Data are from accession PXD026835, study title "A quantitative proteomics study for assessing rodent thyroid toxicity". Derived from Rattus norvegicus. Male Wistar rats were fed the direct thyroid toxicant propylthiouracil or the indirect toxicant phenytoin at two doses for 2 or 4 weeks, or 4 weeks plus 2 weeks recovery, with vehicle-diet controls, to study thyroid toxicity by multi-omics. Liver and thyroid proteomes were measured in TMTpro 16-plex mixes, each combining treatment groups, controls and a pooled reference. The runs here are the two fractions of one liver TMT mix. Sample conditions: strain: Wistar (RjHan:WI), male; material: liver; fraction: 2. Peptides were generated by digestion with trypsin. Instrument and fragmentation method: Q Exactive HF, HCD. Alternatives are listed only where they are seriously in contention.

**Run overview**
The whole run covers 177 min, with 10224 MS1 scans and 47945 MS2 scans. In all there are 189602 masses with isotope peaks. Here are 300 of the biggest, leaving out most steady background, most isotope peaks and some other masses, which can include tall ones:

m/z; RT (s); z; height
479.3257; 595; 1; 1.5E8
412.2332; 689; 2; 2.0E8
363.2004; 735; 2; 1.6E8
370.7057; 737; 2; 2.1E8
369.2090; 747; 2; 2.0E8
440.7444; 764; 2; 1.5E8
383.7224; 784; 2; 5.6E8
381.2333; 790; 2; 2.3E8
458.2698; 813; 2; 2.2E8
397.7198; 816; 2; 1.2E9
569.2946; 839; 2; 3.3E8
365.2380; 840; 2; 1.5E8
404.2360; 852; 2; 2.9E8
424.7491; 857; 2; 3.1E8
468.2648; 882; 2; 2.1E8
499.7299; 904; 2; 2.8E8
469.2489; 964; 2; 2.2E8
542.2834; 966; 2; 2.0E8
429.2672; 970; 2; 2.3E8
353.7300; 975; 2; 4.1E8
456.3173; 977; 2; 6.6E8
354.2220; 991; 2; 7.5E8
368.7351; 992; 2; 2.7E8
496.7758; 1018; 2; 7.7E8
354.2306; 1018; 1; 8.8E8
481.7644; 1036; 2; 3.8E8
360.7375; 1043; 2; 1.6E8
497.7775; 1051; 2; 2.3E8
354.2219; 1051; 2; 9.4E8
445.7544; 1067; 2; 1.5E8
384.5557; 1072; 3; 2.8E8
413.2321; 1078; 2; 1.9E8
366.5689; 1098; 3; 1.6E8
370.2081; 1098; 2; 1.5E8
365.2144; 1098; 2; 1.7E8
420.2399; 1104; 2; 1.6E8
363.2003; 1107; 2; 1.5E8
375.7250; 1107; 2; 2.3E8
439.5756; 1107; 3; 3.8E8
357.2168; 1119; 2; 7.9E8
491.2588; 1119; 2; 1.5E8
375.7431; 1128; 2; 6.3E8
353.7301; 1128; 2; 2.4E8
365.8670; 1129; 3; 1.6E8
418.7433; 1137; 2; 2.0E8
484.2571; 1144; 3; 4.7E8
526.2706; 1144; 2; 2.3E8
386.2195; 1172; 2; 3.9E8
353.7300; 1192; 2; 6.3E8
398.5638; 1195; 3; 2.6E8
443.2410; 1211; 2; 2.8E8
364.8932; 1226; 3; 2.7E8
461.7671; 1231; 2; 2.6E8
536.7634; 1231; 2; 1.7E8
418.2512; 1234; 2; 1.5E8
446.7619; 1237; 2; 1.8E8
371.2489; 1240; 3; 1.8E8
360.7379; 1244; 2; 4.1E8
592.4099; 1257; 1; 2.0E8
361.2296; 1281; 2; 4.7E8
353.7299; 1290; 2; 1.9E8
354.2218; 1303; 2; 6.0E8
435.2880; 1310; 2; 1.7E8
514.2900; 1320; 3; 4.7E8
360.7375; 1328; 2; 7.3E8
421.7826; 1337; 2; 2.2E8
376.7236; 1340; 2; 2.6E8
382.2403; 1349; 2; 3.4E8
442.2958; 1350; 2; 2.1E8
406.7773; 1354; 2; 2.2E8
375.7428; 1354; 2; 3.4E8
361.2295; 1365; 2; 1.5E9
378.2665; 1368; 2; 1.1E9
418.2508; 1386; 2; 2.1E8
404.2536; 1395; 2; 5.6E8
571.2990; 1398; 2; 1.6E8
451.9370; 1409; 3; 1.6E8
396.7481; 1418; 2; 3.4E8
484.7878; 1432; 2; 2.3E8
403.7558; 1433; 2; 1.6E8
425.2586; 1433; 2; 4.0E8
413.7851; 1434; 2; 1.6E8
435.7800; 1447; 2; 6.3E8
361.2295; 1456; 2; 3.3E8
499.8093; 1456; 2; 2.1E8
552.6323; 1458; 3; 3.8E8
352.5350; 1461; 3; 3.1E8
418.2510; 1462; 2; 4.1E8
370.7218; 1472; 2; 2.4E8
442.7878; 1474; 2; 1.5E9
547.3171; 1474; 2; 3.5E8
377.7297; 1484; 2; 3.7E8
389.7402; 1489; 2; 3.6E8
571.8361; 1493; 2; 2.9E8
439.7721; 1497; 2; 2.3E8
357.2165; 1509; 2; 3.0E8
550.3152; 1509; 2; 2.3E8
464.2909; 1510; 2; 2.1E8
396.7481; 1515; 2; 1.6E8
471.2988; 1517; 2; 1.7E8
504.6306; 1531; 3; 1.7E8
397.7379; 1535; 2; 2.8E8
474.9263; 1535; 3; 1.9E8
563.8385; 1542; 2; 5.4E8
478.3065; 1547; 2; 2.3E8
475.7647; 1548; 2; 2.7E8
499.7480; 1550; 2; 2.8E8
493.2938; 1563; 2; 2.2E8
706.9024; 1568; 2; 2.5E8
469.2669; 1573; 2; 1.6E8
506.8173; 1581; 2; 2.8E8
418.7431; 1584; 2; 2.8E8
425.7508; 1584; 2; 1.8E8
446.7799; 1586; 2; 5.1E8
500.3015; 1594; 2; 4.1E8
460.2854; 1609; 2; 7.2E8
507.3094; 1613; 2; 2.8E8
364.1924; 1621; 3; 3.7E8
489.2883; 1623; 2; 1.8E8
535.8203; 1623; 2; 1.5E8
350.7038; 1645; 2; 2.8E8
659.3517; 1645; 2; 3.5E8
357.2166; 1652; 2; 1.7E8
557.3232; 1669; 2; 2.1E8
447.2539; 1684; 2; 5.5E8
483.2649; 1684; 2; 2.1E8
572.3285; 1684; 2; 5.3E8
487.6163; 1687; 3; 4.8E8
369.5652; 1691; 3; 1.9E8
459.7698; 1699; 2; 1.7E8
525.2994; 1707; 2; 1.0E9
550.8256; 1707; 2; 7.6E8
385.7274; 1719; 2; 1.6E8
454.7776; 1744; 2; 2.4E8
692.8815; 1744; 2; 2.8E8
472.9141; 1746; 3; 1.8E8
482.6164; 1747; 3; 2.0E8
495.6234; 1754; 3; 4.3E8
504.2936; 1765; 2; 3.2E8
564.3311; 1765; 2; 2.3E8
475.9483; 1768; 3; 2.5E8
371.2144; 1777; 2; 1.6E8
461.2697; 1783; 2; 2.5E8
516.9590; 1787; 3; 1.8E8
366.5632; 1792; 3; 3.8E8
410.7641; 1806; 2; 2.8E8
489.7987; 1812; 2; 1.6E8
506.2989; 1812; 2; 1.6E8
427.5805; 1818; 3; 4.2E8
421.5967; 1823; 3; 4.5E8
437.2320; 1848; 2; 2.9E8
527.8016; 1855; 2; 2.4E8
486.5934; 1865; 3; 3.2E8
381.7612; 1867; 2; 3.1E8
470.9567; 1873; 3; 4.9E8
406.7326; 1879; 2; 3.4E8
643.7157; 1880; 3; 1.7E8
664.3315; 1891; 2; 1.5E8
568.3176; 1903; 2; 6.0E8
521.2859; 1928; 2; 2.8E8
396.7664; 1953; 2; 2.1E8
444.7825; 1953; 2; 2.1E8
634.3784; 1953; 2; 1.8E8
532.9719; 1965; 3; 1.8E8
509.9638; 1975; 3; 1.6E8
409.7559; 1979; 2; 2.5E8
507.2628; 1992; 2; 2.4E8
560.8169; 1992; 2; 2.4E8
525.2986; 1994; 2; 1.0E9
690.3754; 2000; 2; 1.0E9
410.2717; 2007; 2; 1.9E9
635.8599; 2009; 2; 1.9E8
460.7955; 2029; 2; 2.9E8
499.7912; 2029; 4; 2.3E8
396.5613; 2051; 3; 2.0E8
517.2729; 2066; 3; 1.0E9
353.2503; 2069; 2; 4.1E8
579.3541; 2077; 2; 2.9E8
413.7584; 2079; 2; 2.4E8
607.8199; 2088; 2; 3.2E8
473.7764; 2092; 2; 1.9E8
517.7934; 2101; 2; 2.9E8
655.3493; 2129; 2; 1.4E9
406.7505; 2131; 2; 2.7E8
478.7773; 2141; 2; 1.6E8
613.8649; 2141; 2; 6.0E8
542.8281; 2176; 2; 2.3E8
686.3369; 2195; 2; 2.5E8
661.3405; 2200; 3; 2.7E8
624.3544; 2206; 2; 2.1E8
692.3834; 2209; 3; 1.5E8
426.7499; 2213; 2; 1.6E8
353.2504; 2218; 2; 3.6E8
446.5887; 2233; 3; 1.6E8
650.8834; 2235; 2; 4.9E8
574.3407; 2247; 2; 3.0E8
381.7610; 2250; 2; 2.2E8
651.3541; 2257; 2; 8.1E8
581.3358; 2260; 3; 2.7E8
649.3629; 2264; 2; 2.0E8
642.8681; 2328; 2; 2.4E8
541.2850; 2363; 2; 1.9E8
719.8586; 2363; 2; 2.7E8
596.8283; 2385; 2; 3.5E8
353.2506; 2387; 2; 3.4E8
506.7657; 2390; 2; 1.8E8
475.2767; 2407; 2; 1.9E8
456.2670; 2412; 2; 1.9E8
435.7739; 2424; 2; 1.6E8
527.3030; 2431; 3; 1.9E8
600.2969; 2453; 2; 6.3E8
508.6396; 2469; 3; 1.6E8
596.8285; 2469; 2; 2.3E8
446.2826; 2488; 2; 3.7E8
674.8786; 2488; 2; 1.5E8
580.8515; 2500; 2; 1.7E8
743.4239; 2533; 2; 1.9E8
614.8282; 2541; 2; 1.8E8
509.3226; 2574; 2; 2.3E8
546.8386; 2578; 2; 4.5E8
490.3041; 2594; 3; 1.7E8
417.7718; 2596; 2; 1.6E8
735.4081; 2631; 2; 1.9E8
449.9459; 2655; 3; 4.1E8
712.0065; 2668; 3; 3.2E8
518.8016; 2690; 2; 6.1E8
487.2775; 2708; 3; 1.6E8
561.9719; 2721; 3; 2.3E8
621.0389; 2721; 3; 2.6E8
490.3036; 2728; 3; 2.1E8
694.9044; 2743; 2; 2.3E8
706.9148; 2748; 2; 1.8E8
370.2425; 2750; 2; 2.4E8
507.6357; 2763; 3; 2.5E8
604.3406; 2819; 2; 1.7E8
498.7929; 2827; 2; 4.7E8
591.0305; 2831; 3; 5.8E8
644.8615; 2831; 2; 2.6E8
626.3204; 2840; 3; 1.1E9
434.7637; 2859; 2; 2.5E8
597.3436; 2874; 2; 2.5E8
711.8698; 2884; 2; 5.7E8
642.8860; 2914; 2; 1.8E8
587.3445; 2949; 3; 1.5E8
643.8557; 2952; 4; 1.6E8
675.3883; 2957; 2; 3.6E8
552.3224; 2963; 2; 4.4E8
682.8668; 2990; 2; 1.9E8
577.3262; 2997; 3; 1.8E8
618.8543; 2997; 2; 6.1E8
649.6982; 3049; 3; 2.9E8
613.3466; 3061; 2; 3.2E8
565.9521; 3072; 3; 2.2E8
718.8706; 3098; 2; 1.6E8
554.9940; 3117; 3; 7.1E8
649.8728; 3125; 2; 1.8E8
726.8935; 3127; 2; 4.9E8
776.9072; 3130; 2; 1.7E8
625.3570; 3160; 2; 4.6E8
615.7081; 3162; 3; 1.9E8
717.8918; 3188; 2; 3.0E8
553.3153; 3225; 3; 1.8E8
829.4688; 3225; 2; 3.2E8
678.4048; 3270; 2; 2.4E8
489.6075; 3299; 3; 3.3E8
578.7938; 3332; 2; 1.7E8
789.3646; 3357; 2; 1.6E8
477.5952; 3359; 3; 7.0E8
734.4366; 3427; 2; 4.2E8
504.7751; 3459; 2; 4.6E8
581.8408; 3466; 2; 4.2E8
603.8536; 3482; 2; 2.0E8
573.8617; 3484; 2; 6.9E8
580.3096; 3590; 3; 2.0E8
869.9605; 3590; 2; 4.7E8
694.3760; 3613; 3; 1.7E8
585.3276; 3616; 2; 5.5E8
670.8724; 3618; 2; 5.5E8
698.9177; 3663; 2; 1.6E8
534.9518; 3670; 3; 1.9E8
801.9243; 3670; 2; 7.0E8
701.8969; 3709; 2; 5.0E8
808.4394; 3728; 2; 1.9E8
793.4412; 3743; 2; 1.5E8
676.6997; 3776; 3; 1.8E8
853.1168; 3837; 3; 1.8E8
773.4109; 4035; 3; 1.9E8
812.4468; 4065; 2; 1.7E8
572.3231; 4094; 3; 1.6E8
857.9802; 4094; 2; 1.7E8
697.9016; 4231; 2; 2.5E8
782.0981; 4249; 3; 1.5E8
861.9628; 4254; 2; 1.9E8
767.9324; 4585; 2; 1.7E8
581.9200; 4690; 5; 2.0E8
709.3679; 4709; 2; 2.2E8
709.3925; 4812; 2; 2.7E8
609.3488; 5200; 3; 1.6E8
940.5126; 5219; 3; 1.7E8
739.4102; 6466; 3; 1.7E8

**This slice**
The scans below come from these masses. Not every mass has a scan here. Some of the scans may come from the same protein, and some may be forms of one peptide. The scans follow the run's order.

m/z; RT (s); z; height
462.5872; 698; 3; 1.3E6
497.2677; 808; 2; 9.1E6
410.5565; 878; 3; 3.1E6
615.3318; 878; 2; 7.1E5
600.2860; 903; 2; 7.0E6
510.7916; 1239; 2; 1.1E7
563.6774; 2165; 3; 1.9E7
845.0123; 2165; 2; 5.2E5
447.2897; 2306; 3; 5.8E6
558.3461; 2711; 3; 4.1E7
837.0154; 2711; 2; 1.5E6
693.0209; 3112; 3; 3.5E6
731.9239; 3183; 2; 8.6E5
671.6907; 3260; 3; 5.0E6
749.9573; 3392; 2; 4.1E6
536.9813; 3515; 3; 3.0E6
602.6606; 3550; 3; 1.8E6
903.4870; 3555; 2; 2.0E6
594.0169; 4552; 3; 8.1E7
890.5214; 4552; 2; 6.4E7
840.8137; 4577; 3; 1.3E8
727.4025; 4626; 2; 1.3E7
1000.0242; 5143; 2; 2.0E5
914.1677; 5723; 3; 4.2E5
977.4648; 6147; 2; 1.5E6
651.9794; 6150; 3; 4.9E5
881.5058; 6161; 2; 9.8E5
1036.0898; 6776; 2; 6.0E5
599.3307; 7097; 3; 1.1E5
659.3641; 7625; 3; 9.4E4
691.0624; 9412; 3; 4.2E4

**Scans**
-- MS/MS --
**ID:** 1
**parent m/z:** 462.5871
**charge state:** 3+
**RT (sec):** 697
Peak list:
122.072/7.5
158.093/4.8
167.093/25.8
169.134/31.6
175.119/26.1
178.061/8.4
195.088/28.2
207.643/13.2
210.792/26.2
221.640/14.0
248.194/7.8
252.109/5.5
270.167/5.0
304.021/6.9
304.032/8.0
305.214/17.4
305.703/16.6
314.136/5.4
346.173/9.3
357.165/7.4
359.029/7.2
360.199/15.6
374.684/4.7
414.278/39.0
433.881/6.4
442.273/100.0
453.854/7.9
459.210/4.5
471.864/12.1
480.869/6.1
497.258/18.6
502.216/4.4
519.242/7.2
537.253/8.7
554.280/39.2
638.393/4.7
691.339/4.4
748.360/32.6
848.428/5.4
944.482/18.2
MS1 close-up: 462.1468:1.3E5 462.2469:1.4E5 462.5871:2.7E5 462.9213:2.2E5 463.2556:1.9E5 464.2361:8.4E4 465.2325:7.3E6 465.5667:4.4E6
Candidate: [TMTpro]-HPVGHGHGQR (confidence 0.99)
Protein: Kininogen-1 (Kng1, P08934)
Ions assigned: 175.119 (y1); 360.199 (y3); 497.258 (y4); 554.280 (y5); 691.339 (y6); 346.173 (y6^2); 748.360 (y7); 374.684 (y7^2); 944.482 (y9); 442.273 (b1); 221.640 (b1^2); 270.167 (b2^2); 638.393 (b3); 158.093 (y1-NH3); 537.253 (y5-NH3); 414.278 (a1); 167.093 (int. GH-CO); 195.088 (int. GH); 252.109 (int. GHG); 305.214 (tag ion)

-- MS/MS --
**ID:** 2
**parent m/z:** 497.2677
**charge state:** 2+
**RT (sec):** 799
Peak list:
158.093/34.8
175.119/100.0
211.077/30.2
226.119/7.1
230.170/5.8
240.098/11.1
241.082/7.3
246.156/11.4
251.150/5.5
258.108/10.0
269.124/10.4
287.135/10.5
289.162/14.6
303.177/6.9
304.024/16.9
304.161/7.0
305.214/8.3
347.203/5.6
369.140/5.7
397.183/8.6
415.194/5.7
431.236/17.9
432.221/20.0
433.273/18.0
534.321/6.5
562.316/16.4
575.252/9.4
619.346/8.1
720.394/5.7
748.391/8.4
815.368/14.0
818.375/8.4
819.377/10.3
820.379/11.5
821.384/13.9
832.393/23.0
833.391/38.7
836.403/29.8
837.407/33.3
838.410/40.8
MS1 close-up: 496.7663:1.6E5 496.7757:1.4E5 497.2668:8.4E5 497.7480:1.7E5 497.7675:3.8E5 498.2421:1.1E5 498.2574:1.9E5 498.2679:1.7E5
Candidate: no peptide assigned

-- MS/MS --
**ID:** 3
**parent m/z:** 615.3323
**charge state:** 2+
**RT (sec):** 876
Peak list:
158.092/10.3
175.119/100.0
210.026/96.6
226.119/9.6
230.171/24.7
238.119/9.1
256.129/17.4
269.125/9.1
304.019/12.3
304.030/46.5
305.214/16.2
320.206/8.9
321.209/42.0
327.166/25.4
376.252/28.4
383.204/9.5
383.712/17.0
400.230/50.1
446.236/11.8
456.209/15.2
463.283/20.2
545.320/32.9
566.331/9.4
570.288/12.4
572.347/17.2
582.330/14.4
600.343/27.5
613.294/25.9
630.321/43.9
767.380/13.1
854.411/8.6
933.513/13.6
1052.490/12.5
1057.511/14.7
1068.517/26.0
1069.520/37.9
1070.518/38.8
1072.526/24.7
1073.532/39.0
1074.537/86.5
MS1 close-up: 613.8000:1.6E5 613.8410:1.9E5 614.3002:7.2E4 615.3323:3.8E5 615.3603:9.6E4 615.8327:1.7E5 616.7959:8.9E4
Candidate: [TMTpro]-ASHPSAAER (confidence 0.99)
Protein: Mannosyl-oligosaccharide glucosidase (Mogs, O88941)
Ions assigned: 175.119 (y1); 446.236 (y4); 630.321 (y6); 767.380 (y7); 854.411 (y8); 376.252 (b1); 463.283 (b2); 600.343 (b3); 158.092 (y1-NH3); 613.294 (y6-NH3); 582.330 (b3-H2O); 383.712 (b5-H2O^2); 572.347 (a3); 238.119 (int. PSA-H2O); 256.129 (int. PSA); 327.166 (int. PSAA); 456.209 (int. PSAAE); 305.214 (tag ion)

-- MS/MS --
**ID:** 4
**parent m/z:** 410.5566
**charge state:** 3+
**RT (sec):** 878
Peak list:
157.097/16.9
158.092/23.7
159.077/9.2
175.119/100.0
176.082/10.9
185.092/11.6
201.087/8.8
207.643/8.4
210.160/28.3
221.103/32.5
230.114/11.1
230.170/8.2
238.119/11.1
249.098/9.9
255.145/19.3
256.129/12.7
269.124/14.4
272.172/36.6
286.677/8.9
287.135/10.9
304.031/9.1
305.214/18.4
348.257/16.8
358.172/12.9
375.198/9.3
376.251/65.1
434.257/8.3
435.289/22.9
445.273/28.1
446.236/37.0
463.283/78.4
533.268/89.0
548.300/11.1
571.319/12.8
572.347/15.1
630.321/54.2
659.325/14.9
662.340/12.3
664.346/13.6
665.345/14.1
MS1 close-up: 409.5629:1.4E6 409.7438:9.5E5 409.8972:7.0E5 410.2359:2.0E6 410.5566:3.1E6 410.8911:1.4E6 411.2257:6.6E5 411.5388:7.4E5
The same neutral mass as scan 3, at another charge and at about the same time. Recurring here: that scan's b1, b2, y1, y4 and y6.
Candidate: [TMTpro]-ASHPSAAER (confidence 0.99)
Protein: Mannosyl-oligosaccharide glucosidase (Mogs, O88941)
Ions assigned: 175.119 (y1); 375.198 (y3); 446.236 (y4); 533.268 (y5); 630.321 (y6); 376.251 (b1); 463.283 (b2); 158.092 (y1-NH3); 287.135 (y2-NH3); 358.172 (y3-NH3); 445.273 (b2-H2O); 348.257 (a1); 435.289 (a2); 572.347 (a3); 157.097 (int. PS-CO); 159.077 (int. SA); 185.092 (int. PS); 201.087 (int. AE); 230.114 (int. SAA); 238.119 (int. PSA-H2O); 256.129 (int. PSA); 305.214 (tag ion)

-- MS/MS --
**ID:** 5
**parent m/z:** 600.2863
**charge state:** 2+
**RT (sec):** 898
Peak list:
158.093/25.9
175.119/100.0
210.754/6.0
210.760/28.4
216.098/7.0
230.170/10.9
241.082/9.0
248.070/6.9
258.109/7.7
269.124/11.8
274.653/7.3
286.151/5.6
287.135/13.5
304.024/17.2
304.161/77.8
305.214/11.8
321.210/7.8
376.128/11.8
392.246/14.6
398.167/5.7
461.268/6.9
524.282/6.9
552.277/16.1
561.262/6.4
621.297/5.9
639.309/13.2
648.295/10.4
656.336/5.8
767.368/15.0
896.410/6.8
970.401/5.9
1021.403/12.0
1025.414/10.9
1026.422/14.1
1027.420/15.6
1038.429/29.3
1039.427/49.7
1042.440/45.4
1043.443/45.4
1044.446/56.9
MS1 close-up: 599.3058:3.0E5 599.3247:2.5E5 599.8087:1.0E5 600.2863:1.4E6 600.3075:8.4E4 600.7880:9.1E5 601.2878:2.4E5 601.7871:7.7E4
Candidate: [TMTpro]-SC[Carbamidomethyl]SQEER (confidence 0.99)
Protein: Phosphomannomutase (Pmm2, B5DF46)
Ions assigned: 175.119 (y1); 304.161 (y2); 561.262 (y4); 648.295 (y5); 392.246 (b1); 552.277 (b2); 639.309 (b3); 767.368 (b4); 896.410 (b5); 158.093 (y1-NH3); 286.151 (y2-H2O); 287.135 (y2-NH3); 621.297 (b3-H2O); 524.282 (a2); 216.098 (int. SQ); 248.070 (int. C[Carbamidomethyl]S); 258.109 (int. QE); 376.128 (int. C[Carbamidomethyl]SQ); 305.214 (tag ion)

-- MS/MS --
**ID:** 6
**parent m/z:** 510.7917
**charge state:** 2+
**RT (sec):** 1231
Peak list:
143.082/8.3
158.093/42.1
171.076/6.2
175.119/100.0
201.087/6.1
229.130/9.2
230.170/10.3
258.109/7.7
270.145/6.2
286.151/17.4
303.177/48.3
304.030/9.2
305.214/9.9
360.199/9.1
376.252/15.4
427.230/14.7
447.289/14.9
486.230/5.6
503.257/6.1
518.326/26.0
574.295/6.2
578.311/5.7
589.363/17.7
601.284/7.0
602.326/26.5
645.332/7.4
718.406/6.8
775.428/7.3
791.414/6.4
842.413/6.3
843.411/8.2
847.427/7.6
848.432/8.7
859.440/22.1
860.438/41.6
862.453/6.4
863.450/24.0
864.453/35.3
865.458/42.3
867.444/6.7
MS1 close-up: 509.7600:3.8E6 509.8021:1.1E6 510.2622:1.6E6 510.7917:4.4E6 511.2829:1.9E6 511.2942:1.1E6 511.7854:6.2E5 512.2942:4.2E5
Candidate: [TMTpro]-AAAAEGAR (confidence 0.99)
Protein: Mannosyl-oligosaccharide glucosidase (Mogs, O88941)
Ions assigned: 175.119 (y1); 303.177 (y3); 503.257 (y5); 574.295 (y6); 645.332 (y7); 376.252 (b1); 447.289 (b2); 518.326 (b3); 589.363 (b4); 718.406 (b5); 775.428 (b6); 158.093 (y1-NH3); 229.130 (y2-NH3); 286.151 (y3-NH3); 486.230 (y5-NH3); 143.082 (int. AA); 201.087 (int. AE); 258.109 (int. AEG); 305.214 (tag ion)

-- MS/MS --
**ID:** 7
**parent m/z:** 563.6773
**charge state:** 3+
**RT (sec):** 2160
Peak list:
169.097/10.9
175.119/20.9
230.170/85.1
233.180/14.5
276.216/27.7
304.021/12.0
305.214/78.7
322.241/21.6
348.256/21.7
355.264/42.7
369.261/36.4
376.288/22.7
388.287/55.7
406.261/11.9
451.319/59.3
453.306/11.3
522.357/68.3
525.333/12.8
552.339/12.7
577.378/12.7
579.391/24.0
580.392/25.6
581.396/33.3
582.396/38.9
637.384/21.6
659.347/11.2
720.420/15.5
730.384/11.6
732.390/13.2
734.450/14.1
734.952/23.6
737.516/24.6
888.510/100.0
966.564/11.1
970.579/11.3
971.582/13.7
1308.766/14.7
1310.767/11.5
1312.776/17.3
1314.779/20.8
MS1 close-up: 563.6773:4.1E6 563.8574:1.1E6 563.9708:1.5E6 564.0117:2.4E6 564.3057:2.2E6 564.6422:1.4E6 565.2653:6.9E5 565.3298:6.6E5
Candidate: [TMTpro]-K[TMTpro]PAM[Oxidation]DAK[TMTpro] (confidence 0.99)
Protein: Glutathione S-transferase alpha-2 (Gsta2, P04903)
Ions assigned: 451.319 (y1); 522.357 (y2); 637.384 (y3); 737.516 (b1); 369.261 (b1^2); 453.306 (b3^2); 720.420 (y4-CH4SO); 888.510 (y6-CH4SO); 305.214 (tag ion)

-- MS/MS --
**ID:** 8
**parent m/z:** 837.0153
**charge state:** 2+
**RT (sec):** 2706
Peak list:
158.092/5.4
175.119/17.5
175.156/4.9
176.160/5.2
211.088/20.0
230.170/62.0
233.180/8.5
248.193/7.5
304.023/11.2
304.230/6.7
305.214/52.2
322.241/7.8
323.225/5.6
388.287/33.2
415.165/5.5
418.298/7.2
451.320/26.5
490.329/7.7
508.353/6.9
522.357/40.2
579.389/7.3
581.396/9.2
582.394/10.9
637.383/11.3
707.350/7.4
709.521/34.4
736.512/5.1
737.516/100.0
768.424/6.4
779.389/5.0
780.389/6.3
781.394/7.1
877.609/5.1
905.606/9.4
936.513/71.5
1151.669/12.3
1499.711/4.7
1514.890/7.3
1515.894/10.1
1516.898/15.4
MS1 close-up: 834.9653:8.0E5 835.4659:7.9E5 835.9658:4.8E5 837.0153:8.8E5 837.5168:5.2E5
Compared with scan 7, this peptide measures about 15.99 Da lighter. Recurring here: scan 7's b1, y1, y2 and y3.
Candidate: [TMTpro]-K[TMTpro]PAMDAK[TMTpro] (confidence 0.99)
Protein: Glutathione S-transferase alpha-2 (Gsta2, P04903)
Ions assigned: 451.320 (y1); 522.357 (y2); 637.383 (y3); 768.424 (y4); 936.513 (y6); 737.516 (b1); 905.606 (b3); 1151.669 (b5); 709.521 (a1); 877.609 (a3); 415.165 (int. PAMD); 305.214 (tag ion)

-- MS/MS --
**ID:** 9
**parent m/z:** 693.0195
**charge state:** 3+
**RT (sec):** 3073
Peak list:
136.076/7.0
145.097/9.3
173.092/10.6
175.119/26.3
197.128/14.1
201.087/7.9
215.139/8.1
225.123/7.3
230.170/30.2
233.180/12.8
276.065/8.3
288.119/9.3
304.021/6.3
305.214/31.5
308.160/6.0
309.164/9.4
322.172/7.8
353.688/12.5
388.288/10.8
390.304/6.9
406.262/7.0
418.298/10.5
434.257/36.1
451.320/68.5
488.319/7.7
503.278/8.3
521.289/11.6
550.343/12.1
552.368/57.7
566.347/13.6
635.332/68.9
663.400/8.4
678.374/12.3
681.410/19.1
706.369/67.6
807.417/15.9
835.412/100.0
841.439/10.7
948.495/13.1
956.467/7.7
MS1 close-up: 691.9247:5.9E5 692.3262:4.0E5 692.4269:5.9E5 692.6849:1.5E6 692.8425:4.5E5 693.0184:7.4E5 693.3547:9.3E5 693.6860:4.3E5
Candidate: [TMTpro]-ESNAELTADC[Carbamidomethyl]ETK[TMTpro] with an M+1 precursor (confidence 0.99)
Protein: Kininogen-1 (Kng1, P08934)
Ions assigned: 451.320 (y1); 552.368 (y2); 681.410 (y3); 841.439 (y4); 956.467 (y5); 434.257 (b1); 521.289 (b2); 635.332 (b3); 706.369 (b4); 835.412 (b5); 948.495 (b6); 663.400 (y3-H2O); 503.278 (b2-H2O); 406.262 (a1); 678.374 (a4); 807.417 (a5); 145.097 (int. TA-CO); 173.092 (int. TA); 197.128 (int. LT-H2O); 201.087 (int. AE); 215.139 (int. LT); 276.065 (int. DC[Carbamidomethyl]); 288.119 (int. TAD); 305.214 (tag ion)

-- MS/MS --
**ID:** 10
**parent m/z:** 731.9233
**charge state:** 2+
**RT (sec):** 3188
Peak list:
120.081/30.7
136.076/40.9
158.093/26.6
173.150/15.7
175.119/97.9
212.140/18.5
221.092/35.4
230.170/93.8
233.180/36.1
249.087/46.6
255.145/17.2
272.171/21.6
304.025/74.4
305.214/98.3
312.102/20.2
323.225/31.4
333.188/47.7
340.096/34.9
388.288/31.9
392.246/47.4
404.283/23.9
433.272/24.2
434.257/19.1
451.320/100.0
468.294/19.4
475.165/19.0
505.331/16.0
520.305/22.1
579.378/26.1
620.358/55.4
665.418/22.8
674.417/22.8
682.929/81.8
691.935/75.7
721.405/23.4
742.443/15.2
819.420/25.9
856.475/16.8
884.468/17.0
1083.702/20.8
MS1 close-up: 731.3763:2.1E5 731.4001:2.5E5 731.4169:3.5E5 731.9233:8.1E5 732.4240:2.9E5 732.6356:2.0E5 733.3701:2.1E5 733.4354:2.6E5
Candidate: [TMTpro]-SLDTYQK[TMTpro] (confidence 0.99)
Protein: Ac2-233 (Igtp, Q7TPJ1)
Ions assigned: 451.320 (y1); 579.378 (y2); 742.443 (y3); 392.246 (b1); 505.331 (b2); 620.358 (b3); 721.405 (b4); 884.468 (b5); 856.475 (a5); 136.076 (Y immonium); 305.214 (tag ion)

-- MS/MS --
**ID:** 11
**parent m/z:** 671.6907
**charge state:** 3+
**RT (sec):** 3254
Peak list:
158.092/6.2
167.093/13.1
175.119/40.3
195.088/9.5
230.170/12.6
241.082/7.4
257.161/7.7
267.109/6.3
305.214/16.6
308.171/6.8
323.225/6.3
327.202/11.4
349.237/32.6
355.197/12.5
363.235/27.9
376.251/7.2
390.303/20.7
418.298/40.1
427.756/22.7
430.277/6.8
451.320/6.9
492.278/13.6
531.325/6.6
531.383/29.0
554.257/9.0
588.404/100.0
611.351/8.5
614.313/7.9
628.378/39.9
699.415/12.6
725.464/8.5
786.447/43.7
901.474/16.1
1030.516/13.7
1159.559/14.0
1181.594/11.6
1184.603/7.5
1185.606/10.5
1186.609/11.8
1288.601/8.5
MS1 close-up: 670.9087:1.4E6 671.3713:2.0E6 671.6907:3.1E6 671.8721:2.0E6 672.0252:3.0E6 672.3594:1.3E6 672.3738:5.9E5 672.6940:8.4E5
Candidate: [TMTpro]-LIGHEEEDSAPTGVVR (confidence 0.99)
Protein: Ac2-233 (Igtp, Q7TPJ1)
Ions assigned: 175.119 (y1); 430.277 (y4); 531.325 (y5); 628.378 (y6); 699.415 (y7); 786.447 (y8); 901.474 (y9); 1030.516 (y10); 1159.559 (y11); 1288.601 (y12); 418.298 (b1); 531.383 (b2); 588.404 (b3); 725.464 (b4); 363.235 (b4^2); 427.756 (b5^2); 492.278 (b6^2); 614.313 (b8^2); 158.092 (y1-NH3); 257.161 (y2-NH3); 611.351 (y6-NH3); 390.303 (a1); 167.093 (int. GH-CO); 195.088 (int. GH); 267.109 (int. HE); 308.171 (int. IGH); 355.197 (int. PTGV); 305.214 (tag ion)

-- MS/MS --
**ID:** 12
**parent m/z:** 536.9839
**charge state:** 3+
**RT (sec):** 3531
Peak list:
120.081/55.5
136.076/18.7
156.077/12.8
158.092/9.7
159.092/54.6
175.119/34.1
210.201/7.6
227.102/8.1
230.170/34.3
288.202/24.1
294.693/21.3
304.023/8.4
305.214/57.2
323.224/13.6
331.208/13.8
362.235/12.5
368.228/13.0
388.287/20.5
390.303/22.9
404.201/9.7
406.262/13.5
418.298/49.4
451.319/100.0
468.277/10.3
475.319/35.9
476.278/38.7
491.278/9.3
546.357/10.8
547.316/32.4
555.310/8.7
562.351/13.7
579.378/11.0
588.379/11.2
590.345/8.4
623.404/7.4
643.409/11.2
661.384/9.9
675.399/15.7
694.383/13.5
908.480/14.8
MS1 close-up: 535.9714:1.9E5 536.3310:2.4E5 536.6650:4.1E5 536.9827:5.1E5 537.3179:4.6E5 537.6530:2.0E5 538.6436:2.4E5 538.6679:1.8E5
Candidate: [TMTpro]-GNAFVDIHK[TMTpro] (confidence 0.99)
Protein: Kininogen-1 (Kng1, P08934)
Ions assigned: 451.319 (y1); 588.379 (y2); 294.693 (y2^2); 362.235 (b1); 476.278 (b2); 547.316 (b3); 694.383 (b4); 908.480 (b6); 120.081 (F immonium); 305.214 (tag ion)

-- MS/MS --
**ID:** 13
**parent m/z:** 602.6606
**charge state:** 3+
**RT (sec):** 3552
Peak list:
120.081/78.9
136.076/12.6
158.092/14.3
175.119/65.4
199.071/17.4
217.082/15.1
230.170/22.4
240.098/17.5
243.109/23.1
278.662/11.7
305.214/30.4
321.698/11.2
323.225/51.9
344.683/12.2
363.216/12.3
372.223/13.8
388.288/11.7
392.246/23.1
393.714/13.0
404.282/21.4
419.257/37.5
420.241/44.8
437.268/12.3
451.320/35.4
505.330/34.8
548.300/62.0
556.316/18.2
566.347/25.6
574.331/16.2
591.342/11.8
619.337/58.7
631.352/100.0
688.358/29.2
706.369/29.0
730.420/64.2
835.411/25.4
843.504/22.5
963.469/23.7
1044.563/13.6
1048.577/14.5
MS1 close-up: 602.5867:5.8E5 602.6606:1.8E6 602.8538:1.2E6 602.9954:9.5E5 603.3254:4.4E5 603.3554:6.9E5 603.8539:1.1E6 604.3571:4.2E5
Candidate: [TMTpro]-DQASEQLVGGQLTR (confidence 0.99)
Protein: Mannosyl-oligosaccharide glucosidase (Mogs, O88941)
Ions assigned: 175.119 (y1); 574.331 (y5); 631.352 (y6); 730.420 (y7); 843.504 (y8); 420.241 (b1); 548.300 (b2); 619.337 (b3); 706.369 (b4); 835.411 (b5); 963.469 (b6); 158.092 (y1-NH3); 372.223 (y3-NH3); 556.316 (y5-H2O); 278.662 (y5-H2O^2); 688.358 (b4-H2O); 392.246 (a1); 591.342 (a3); 199.071 (int. SE-H2O); 217.082 (int. SE); 243.109 (int. GGQ); 305.214 (tag ion)

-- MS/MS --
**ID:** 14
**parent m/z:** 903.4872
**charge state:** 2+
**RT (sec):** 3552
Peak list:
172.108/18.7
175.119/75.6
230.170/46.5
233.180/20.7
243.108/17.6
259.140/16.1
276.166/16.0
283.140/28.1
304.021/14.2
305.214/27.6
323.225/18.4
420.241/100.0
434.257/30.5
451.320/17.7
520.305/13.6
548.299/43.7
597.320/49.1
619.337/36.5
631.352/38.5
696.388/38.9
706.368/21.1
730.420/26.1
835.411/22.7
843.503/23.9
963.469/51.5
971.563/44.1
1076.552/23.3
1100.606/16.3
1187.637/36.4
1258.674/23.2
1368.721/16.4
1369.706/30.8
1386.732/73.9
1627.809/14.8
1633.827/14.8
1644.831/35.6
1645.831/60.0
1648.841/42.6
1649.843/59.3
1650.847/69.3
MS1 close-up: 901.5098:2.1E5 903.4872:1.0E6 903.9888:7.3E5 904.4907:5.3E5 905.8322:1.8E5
Same neutral mass as scan 13, at another charge and at about the same time. Recurring here: that scan's b3, b4, b5, b6, y1, y6, y7 and y8.
Candidate: [TMTpro]-DQASEQLVGGQLTR (confidence 0.99)
Protein: Mannosyl-oligosaccharide glucosidase (Mogs, O88941)
Ions assigned: 175.119 (y1); 276.166 (y2); 631.352 (y6); 730.420 (y7); 843.503 (y8); 971.563 (y9); 1100.606 (y10); 1187.637 (y11); 1258.674 (y12); 1386.732 (y13); 420.241 (b1); 548.299 (b2); 619.337 (b3); 706.368 (b4); 835.411 (b5); 963.469 (b6); 1076.552 (b7); 259.140 (y2-NH3); 1368.721 (y13-H2O); 1369.706 (y13-NH3); 520.305 (a2); 243.108 (int. GGQ); 305.214 (tag ion)

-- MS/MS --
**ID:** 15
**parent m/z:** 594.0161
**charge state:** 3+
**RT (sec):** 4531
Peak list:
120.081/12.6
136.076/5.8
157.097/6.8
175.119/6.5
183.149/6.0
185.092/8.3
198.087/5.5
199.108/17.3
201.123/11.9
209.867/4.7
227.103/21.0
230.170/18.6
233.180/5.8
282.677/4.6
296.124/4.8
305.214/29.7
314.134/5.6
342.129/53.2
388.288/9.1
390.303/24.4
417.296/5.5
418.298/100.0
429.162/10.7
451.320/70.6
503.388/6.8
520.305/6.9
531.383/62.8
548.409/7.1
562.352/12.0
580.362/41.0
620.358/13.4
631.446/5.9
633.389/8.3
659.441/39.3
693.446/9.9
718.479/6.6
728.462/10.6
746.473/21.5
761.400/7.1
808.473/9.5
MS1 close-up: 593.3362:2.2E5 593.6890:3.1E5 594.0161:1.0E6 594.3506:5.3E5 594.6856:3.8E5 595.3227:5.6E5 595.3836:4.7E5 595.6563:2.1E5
Candidate: [TMTpro]-LIQSPEDLEK[TMTpro] (confidence 0.99)
Protein: Glutathione S-transferase alpha-2 (Gsta2, P04903)
Ions assigned: 451.320 (y1); 580.362 (y2); 693.446 (y3); 808.473 (y4); 418.298 (b1); 531.383 (b2); 659.441 (b3); 746.473 (b4); 562.352 (y2-H2O); 728.462 (b4-H2O); 390.303 (a1); 503.388 (a2); 631.446 (a3); 718.479 (a4); 157.097 (int. SP-CO); 185.092 (int. SP); 199.108 (int. PE-CO); 227.103 (int. PE); 296.124 (int. SPE-H2O); 314.134 (int. SPE); 342.129 (int. PED); 429.162 (int. SPED); 305.214 (tag ion)

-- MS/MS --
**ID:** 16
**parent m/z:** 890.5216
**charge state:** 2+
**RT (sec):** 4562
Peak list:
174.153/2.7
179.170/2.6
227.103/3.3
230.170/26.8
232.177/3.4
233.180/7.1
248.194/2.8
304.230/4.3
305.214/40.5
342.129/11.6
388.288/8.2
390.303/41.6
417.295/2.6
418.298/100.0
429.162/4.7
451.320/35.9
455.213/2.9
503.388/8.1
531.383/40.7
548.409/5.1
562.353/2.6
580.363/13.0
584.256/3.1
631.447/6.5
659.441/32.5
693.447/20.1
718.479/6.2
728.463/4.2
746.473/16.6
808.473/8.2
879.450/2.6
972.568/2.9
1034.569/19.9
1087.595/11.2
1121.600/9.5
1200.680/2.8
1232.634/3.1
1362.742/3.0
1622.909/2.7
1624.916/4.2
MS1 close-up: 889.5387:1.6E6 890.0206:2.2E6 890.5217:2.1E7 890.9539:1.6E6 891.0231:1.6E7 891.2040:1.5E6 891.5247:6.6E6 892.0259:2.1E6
The same neutral mass as scan 15, in a different charge state. The peaks in common include scan 15's b1, b2, b3, b4, y1, y2, y3 and y4.
Candidate: [TMTpro]-LIQSPEDLEK[TMTpro] (confidence 0.99)
Protein: Glutathione S-transferase alpha-2 (Gsta2, P04903)
Ions assigned: 451.320 (y1); 580.363 (y2); 693.447 (y3); 808.473 (y4); 1034.569 (y6); 1121.600 (y7); 1362.742 (y9); 418.298 (b1); 531.383 (b2); 659.441 (b3); 746.473 (b4); 972.568 (b6); 1087.595 (b7); 1200.680 (b8); 562.353 (y2-H2O); 1232.634 (y8-NH3); 728.463 (b4-H2O); 390.303 (a1); 503.388 (a2); 631.447 (a3); 718.479 (a4); 227.103 (int. PE); 342.129 (int. PED); 429.162 (int. SPED); 455.213 (int. PEDL); 584.256 (int. PEDLE); 305.214 (tag ion)

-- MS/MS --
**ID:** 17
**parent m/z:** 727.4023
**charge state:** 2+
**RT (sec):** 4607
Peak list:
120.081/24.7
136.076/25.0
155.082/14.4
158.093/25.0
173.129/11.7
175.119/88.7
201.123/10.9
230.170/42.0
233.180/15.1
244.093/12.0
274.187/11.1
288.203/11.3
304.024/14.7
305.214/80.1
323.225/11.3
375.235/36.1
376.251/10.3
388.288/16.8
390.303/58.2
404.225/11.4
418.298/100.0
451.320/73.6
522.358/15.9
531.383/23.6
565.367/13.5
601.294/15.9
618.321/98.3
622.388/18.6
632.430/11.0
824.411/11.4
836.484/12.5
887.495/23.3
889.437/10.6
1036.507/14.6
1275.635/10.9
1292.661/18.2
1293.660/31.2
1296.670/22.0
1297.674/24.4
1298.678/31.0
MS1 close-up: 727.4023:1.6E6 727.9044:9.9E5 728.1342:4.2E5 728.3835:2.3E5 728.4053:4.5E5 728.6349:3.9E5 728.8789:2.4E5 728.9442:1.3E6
Candidate: [TMTpro]-LFGVDNESLR (confidence 0.99)
Protein: Ac2-233 (Igtp, Q7TPJ1)
Ions assigned: 175.119 (y1); 288.203 (y2); 375.235 (y3); 618.321 (y5); 889.437 (y8); 1036.507 (y9); 418.298 (b1); 565.367 (b2); 622.388 (b3); 836.484 (b5); 158.093 (y1-NH3); 601.294 (y5-NH3); 390.303 (a1); 173.129 (int. SL-CO); 201.123 (int. SL); 244.093 (int. NE); 120.081 (F immonium); 305.214 (tag ion)

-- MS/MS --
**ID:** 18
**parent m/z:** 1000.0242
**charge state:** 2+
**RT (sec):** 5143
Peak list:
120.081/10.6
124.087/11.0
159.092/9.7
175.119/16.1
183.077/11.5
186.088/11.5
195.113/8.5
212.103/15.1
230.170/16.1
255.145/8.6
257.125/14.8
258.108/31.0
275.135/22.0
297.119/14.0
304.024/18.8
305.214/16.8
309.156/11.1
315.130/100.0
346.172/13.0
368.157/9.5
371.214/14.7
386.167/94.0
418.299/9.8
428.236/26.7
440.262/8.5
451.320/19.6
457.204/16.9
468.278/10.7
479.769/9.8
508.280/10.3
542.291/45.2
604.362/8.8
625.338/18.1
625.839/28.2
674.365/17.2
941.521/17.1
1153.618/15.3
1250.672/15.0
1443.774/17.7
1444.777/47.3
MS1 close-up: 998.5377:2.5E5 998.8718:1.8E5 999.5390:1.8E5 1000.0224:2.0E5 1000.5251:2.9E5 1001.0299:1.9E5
Candidate: [Acetyl]-SAGGAAVPPPPNPAVSFPAPR (confidence 0.99)
Protein: Mal, T-cell differentiation protein 2 (Mal2, A0ABK0LCG0)
Ions assigned: 175.119 (y1); 440.262 (y4); 674.365 (y6); 941.521 (y9); 625.338 (y12^2); 1443.774 (y14); 258.108 (b3); 315.130 (b4); 386.167 (b5); 457.204 (b6); 255.145 (y2-NH3); 183.077 (b2-H2O); 297.119 (b4-H2O); 368.157 (b5-H2O); 186.088 (int. AGG); 195.113 (int. PP); 212.103 (int. PN); 257.125 (int. AGGA); 309.156 (int. PPN); 120.081 (F immonium)

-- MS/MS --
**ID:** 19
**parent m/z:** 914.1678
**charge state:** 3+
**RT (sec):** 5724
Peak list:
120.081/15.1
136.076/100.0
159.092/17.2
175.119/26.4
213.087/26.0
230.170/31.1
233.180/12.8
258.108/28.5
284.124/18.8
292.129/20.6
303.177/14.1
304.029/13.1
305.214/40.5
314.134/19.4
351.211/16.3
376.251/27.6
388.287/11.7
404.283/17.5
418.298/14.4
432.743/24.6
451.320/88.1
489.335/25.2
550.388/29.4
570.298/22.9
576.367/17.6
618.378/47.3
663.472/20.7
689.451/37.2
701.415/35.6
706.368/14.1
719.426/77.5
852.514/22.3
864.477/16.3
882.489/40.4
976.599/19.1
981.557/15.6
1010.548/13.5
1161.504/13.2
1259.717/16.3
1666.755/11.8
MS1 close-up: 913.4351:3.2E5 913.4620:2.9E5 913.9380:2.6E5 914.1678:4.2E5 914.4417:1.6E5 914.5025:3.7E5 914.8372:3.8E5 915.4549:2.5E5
Candidate: [TMTpro]-AIETYQEAASLPDAPTDLVK[TMTpro] (confidence 0.99)
Protein: Aspartate-beta-hydroxylase (Asph, A0ABK0M848)
Ions assigned: 451.320 (y1); 550.388 (y2); 663.472 (y3); 976.599 (y6); 1259.717 (y9); 376.251 (b1); 489.335 (b2); 618.378 (b3); 719.426 (b4); 882.489 (b5); 1010.548 (b6); 701.415 (b4-H2O); 864.477 (b5-H2O); 213.087 (int. PD); 258.108 (int. QE); 284.124 (int. PDA); 292.129 (int. YQ); 314.134 (int. PTD); 136.076 (Y immonium); 305.214 (tag ion)

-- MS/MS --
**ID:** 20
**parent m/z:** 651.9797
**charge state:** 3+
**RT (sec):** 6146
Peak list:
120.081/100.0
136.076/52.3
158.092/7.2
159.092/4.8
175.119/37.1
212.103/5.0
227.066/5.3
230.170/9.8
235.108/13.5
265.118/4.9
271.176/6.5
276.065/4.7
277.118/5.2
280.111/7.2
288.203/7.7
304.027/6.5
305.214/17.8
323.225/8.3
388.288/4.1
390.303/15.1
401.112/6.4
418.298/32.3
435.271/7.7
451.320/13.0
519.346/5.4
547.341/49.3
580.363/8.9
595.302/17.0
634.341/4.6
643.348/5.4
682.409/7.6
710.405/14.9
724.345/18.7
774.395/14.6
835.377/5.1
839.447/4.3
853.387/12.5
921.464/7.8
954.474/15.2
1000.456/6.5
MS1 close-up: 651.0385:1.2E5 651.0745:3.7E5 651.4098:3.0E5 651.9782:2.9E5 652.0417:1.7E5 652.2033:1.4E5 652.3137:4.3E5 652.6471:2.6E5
Candidate: [TMTpro]-IEYEDFEEC[Carbamidomethyl]FLR (confidence 0.99)
Protein: NADH dehydrogenase [ubiquinone] iron-sulfur protein 5 (rCG_31129, A6IS32)
Ions assigned: 175.119 (y1); 288.203 (y2); 435.271 (y3); 595.302 (y4); 724.345 (y5); 853.387 (y6); 1000.456 (y7); 418.298 (b1); 547.341 (b2); 710.405 (b3); 839.447 (b4); 954.474 (b5); 158.092 (y1-NH3); 271.176 (y2-NH3); 835.377 (y6-H2O); 390.303 (a1); 519.346 (a2); 682.409 (a3); 277.118 (int. FE); 120.081 (F immonium); 136.076 (Y immonium); 305.214 (tag ion)

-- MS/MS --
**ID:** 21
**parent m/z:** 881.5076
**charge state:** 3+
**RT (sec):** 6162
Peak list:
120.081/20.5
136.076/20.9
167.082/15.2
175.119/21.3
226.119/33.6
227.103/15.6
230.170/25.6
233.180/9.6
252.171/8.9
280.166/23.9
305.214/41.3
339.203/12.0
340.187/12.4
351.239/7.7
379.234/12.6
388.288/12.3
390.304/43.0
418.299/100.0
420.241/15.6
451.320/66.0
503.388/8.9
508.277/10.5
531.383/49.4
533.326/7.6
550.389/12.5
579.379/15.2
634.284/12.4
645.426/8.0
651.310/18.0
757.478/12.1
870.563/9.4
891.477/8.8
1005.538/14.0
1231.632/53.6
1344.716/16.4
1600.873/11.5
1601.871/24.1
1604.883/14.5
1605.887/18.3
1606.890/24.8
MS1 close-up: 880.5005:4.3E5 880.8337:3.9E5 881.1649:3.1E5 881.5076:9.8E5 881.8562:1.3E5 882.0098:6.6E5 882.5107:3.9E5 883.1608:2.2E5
Candidate: [TMTpro]-DISTSTFPEPQLLQSIQK[TMTpro] with an M+2 precursor (confidence 0.40)
Protein: Ac2-233 (Igtp, Q7TPJ1), if the peptide is right
Ions assigned: 451.320 (y1); 579.379 (y2); 420.241 (b1); 533.326 (b2); 891.477 (b6-H2O); 120.081 (F immonium); 305.214 (tag ion)

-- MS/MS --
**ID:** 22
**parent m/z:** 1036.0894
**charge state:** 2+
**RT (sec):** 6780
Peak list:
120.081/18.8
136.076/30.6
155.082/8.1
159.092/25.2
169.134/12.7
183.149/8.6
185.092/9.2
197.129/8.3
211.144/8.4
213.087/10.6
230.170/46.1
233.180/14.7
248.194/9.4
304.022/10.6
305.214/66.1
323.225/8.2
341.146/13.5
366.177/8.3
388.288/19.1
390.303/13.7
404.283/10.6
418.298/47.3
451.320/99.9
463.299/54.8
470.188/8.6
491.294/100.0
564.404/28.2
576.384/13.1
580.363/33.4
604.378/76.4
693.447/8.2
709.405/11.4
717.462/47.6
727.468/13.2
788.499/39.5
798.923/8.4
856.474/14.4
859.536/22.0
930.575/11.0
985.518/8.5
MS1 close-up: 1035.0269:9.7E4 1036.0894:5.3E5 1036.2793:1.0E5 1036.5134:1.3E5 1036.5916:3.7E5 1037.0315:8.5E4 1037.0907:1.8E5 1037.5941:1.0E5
Candidate: [TMTpro]-WLLAAAGVEFEEK[TMTpro] (confidence 0.99)
Protein: Glutathione S-transferase alpha-2 (Gsta2, P04903)
Ions assigned: 451.320 (y1); 580.363 (y2); 709.405 (y3); 856.474 (y4); 985.518 (y5); 491.294 (b1); 604.378 (b2); 717.462 (b3); 788.499 (b4); 859.536 (b5); 930.575 (b6); 463.299 (a1); 576.384 (a2); 120.081 (F immonium); 159.092 (W immonium); 305.214 (tag ion)

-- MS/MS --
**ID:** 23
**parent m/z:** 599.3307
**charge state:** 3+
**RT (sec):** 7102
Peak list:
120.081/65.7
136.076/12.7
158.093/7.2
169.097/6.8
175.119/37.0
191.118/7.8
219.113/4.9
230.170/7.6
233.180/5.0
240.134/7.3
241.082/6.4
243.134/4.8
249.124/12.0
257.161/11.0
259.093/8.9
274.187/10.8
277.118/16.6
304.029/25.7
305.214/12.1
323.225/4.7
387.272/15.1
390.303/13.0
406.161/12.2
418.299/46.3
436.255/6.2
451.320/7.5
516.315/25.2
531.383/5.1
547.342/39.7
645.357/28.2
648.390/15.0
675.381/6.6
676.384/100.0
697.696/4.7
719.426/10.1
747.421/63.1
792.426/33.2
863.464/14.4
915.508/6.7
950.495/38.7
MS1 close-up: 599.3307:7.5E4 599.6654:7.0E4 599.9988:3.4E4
Candidate: [TMTpro]-IEEAVSAFEELVR (confidence 0.99)
Protein: Aspartate-beta-hydroxylase (Asph, A0ABK0M848)
Ions assigned: 175.119 (y1); 274.187 (y2); 387.272 (y3); 516.315 (y4); 645.357 (y5); 792.426 (y6); 863.464 (y7); 950.495 (y8); 418.299 (b1); 547.342 (b2); 676.384 (b3); 747.421 (b4); 158.093 (y1-NH3); 257.161 (y2-NH3); 915.508 (b6-H2O); 390.303 (a1); 648.390 (a3); 719.426 (a4); 191.118 (int. AF-CO); 219.113 (int. AF); 241.082 (int. EE-H2O); 243.134 (int. EL); 249.124 (int. FE-CO); 259.093 (int. EE); 277.118 (int. FE); 406.161 (int. FEE); 120.081 (F immonium); 305.214 (tag ion)

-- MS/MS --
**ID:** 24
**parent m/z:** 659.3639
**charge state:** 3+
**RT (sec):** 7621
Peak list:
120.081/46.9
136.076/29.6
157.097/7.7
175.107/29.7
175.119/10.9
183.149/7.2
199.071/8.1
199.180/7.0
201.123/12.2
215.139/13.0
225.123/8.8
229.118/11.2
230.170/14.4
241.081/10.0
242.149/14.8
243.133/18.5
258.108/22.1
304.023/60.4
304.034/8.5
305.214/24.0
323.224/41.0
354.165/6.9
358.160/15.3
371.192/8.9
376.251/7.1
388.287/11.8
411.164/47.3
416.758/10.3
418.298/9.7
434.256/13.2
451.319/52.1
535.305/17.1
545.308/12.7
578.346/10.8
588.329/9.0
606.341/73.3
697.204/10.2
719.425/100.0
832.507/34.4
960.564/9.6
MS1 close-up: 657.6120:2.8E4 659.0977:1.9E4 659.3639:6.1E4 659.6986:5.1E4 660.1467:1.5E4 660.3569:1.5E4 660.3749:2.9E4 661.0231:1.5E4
Candidate: [TMTpro]-ETALLQELEDLELGV (confidence 0.99)
Protein: Eukaryotic translation initiation factor 2A (Eif2a, A0A8I6GH40)
Ions assigned: 175.107 (y2); 434.256 (b1); 535.305 (b2); 606.341 (b3); 719.425 (b4); 832.507 (b5); 960.564 (b6); 157.097 (y2-H2O); 588.329 (b3-H2O); 578.346 (a3); 358.160 (int. LED); 371.192 (int. LQE); 305.214 (tag ion)

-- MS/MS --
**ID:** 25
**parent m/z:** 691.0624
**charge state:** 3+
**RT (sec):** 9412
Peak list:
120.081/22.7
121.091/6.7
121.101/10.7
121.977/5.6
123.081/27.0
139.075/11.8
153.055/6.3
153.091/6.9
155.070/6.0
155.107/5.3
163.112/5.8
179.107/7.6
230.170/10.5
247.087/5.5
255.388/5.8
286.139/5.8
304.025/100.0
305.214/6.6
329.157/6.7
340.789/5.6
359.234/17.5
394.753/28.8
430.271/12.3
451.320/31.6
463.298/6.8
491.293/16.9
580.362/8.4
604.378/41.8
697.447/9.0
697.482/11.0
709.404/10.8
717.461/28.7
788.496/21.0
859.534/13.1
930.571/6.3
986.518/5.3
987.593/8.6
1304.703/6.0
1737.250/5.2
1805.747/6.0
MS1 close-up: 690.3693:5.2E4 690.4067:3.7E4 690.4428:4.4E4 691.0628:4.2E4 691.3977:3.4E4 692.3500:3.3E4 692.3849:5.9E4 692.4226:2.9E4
Same neutral mass as scan 22, at another charge, but 44 min later. The peaks in common include scan 22's b2, b3, b4, b5, b6, y1, y2 and y3.
Candidate: [TMTpro]-WLLAAAGVEFEEK[TMTpro] (confidence 0.99)
Protein: Glutathione S-transferase alpha-2 (Gsta2, P04903)
Ions assigned: 451.320 (y1); 580.362 (y2); 709.404 (y3); 491.293 (b1); 604.378 (b2); 717.461 (b3); 788.496 (b4); 859.534 (b5); 930.571 (b6); 987.593 (b7); 463.298 (a1); 286.139 (int. GVE); 120.081 (F immonium); 305.214 (tag ion)

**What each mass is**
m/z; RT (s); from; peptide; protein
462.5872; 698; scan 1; [TMTpro]-HPVGHGHGQR; Kng1
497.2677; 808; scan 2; unlabelled; -
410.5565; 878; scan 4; [TMTpro]-ASHPSAAER; Mogs
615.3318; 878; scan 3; [TMTpro]-ASHPSAAER; Mogs
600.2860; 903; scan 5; [TMTpro]-SC[Carbamidomethyl]SQEER; Pmm2
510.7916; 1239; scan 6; [TMTpro]-AAAAEGAR; Mogs
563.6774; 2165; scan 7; [TMTpro]-K[TMTpro]PAM[Oxidation]DAK[TMTpro]; Gsta2
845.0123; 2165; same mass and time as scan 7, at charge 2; [TMTpro]-K[TMTpro]PAM[Oxidation]DAK[TMTpro]; Gsta2
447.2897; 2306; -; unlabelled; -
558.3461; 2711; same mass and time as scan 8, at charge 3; [TMTpro]-K[TMTpro]PAMDAK[TMTpro]; Gsta2
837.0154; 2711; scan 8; [TMTpro]-K[TMTpro]PAMDAK[TMTpro]; Gsta2
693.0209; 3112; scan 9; [TMTpro]-ESNAELTADC[Carbamidomethyl]ETK[TMTpro] with an M+1 precursor; Kng1
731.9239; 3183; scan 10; [TMTpro]-SLDTYQK[TMTpro]; Igtp
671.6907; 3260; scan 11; [TMTpro]-LIGHEEEDSAPTGVVR; Igtp
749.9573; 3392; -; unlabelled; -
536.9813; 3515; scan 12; [TMTpro]-GNAFVDIHK[TMTpro]; Kng1
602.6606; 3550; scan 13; [TMTpro]-DQASEQLVGGQLTR; Mogs
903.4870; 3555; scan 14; [TMTpro]-DQASEQLVGGQLTR; Mogs
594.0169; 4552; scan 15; [TMTpro]-LIQSPEDLEK[TMTpro]; Gsta2
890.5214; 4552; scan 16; [TMTpro]-LIQSPEDLEK[TMTpro]; Gsta2
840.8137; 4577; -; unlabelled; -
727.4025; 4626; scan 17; [TMTpro]-LFGVDNESLR; Igtp
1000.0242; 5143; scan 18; [Acetyl]-SAGGAAVPPPPNPAVSFPAPR; Mal2
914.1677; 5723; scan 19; [TMTpro]-AIETYQEAASLPDAPTDLVK[TMTpro]; Asph
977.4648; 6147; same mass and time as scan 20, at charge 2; [TMTpro]-IEYEDFEEC[Carbamidomethyl]FLR; NADH dehydrogenase [ubiquinone] iron-sulfur protein 5 (A6IS32)
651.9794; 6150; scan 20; [TMTpro]-IEYEDFEEC[Carbamidomethyl]FLR; NADH dehydrogenase [ubiquinone] iron-sulfur protein 5 (A6IS32)
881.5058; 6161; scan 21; [TMTpro]-DISTSTFPEPQLLQSIQK[TMTpro] with an M+2 precursor (only a guess); Igtp, if the peptide is right
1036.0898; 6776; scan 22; [TMTpro]-WLLAAAGVEFEEK[TMTpro]; Gsta2
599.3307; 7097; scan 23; [TMTpro]-IEEAVSAFEELVR; Asph
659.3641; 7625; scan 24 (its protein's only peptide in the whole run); [TMTpro]-ETALLQELEDLELGV; Eif2a (rests on one peptide)
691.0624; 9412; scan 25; [TMTpro]-WLLAAAGVEFEEK[TMTpro]; Gsta2

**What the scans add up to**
- Scans 1, 9 and 12: 3 peptides of Kininogen-1 (Kng1, P08934). These scans cover residues 231-239, 331-343 and 481-490 of its 639 residues.
- Scans 3, 4, 6, 13 and 14: 3 peptides of Mannosyl-oligosaccharide glucosidase (Mogs, O88941). These scans cover residues 10-17, 343-356 and 585-593 of its 834 residues.
- Scans 7, 8, 15, 16, 22 and 25: 3 peptides of Glutathione S-transferase alpha-2 (Gsta2, P04903). These scans cover residues 21-43 and 205-211 of its 222 residues.
- Scans 10, 11 and 17: 3 peptides of Ac2-233 (Igtp, Q7TPJ1). These scans cover residues 615-630 and 822-838 of its 1431 residues. Scan 21 may belong here too.
- Scans 19 and 23: 2 peptides of Aspartate-beta-hydroxylase (Asph, A0ABK0M848). These scans cover residues 351-363 and 395-414 of its 752 residues.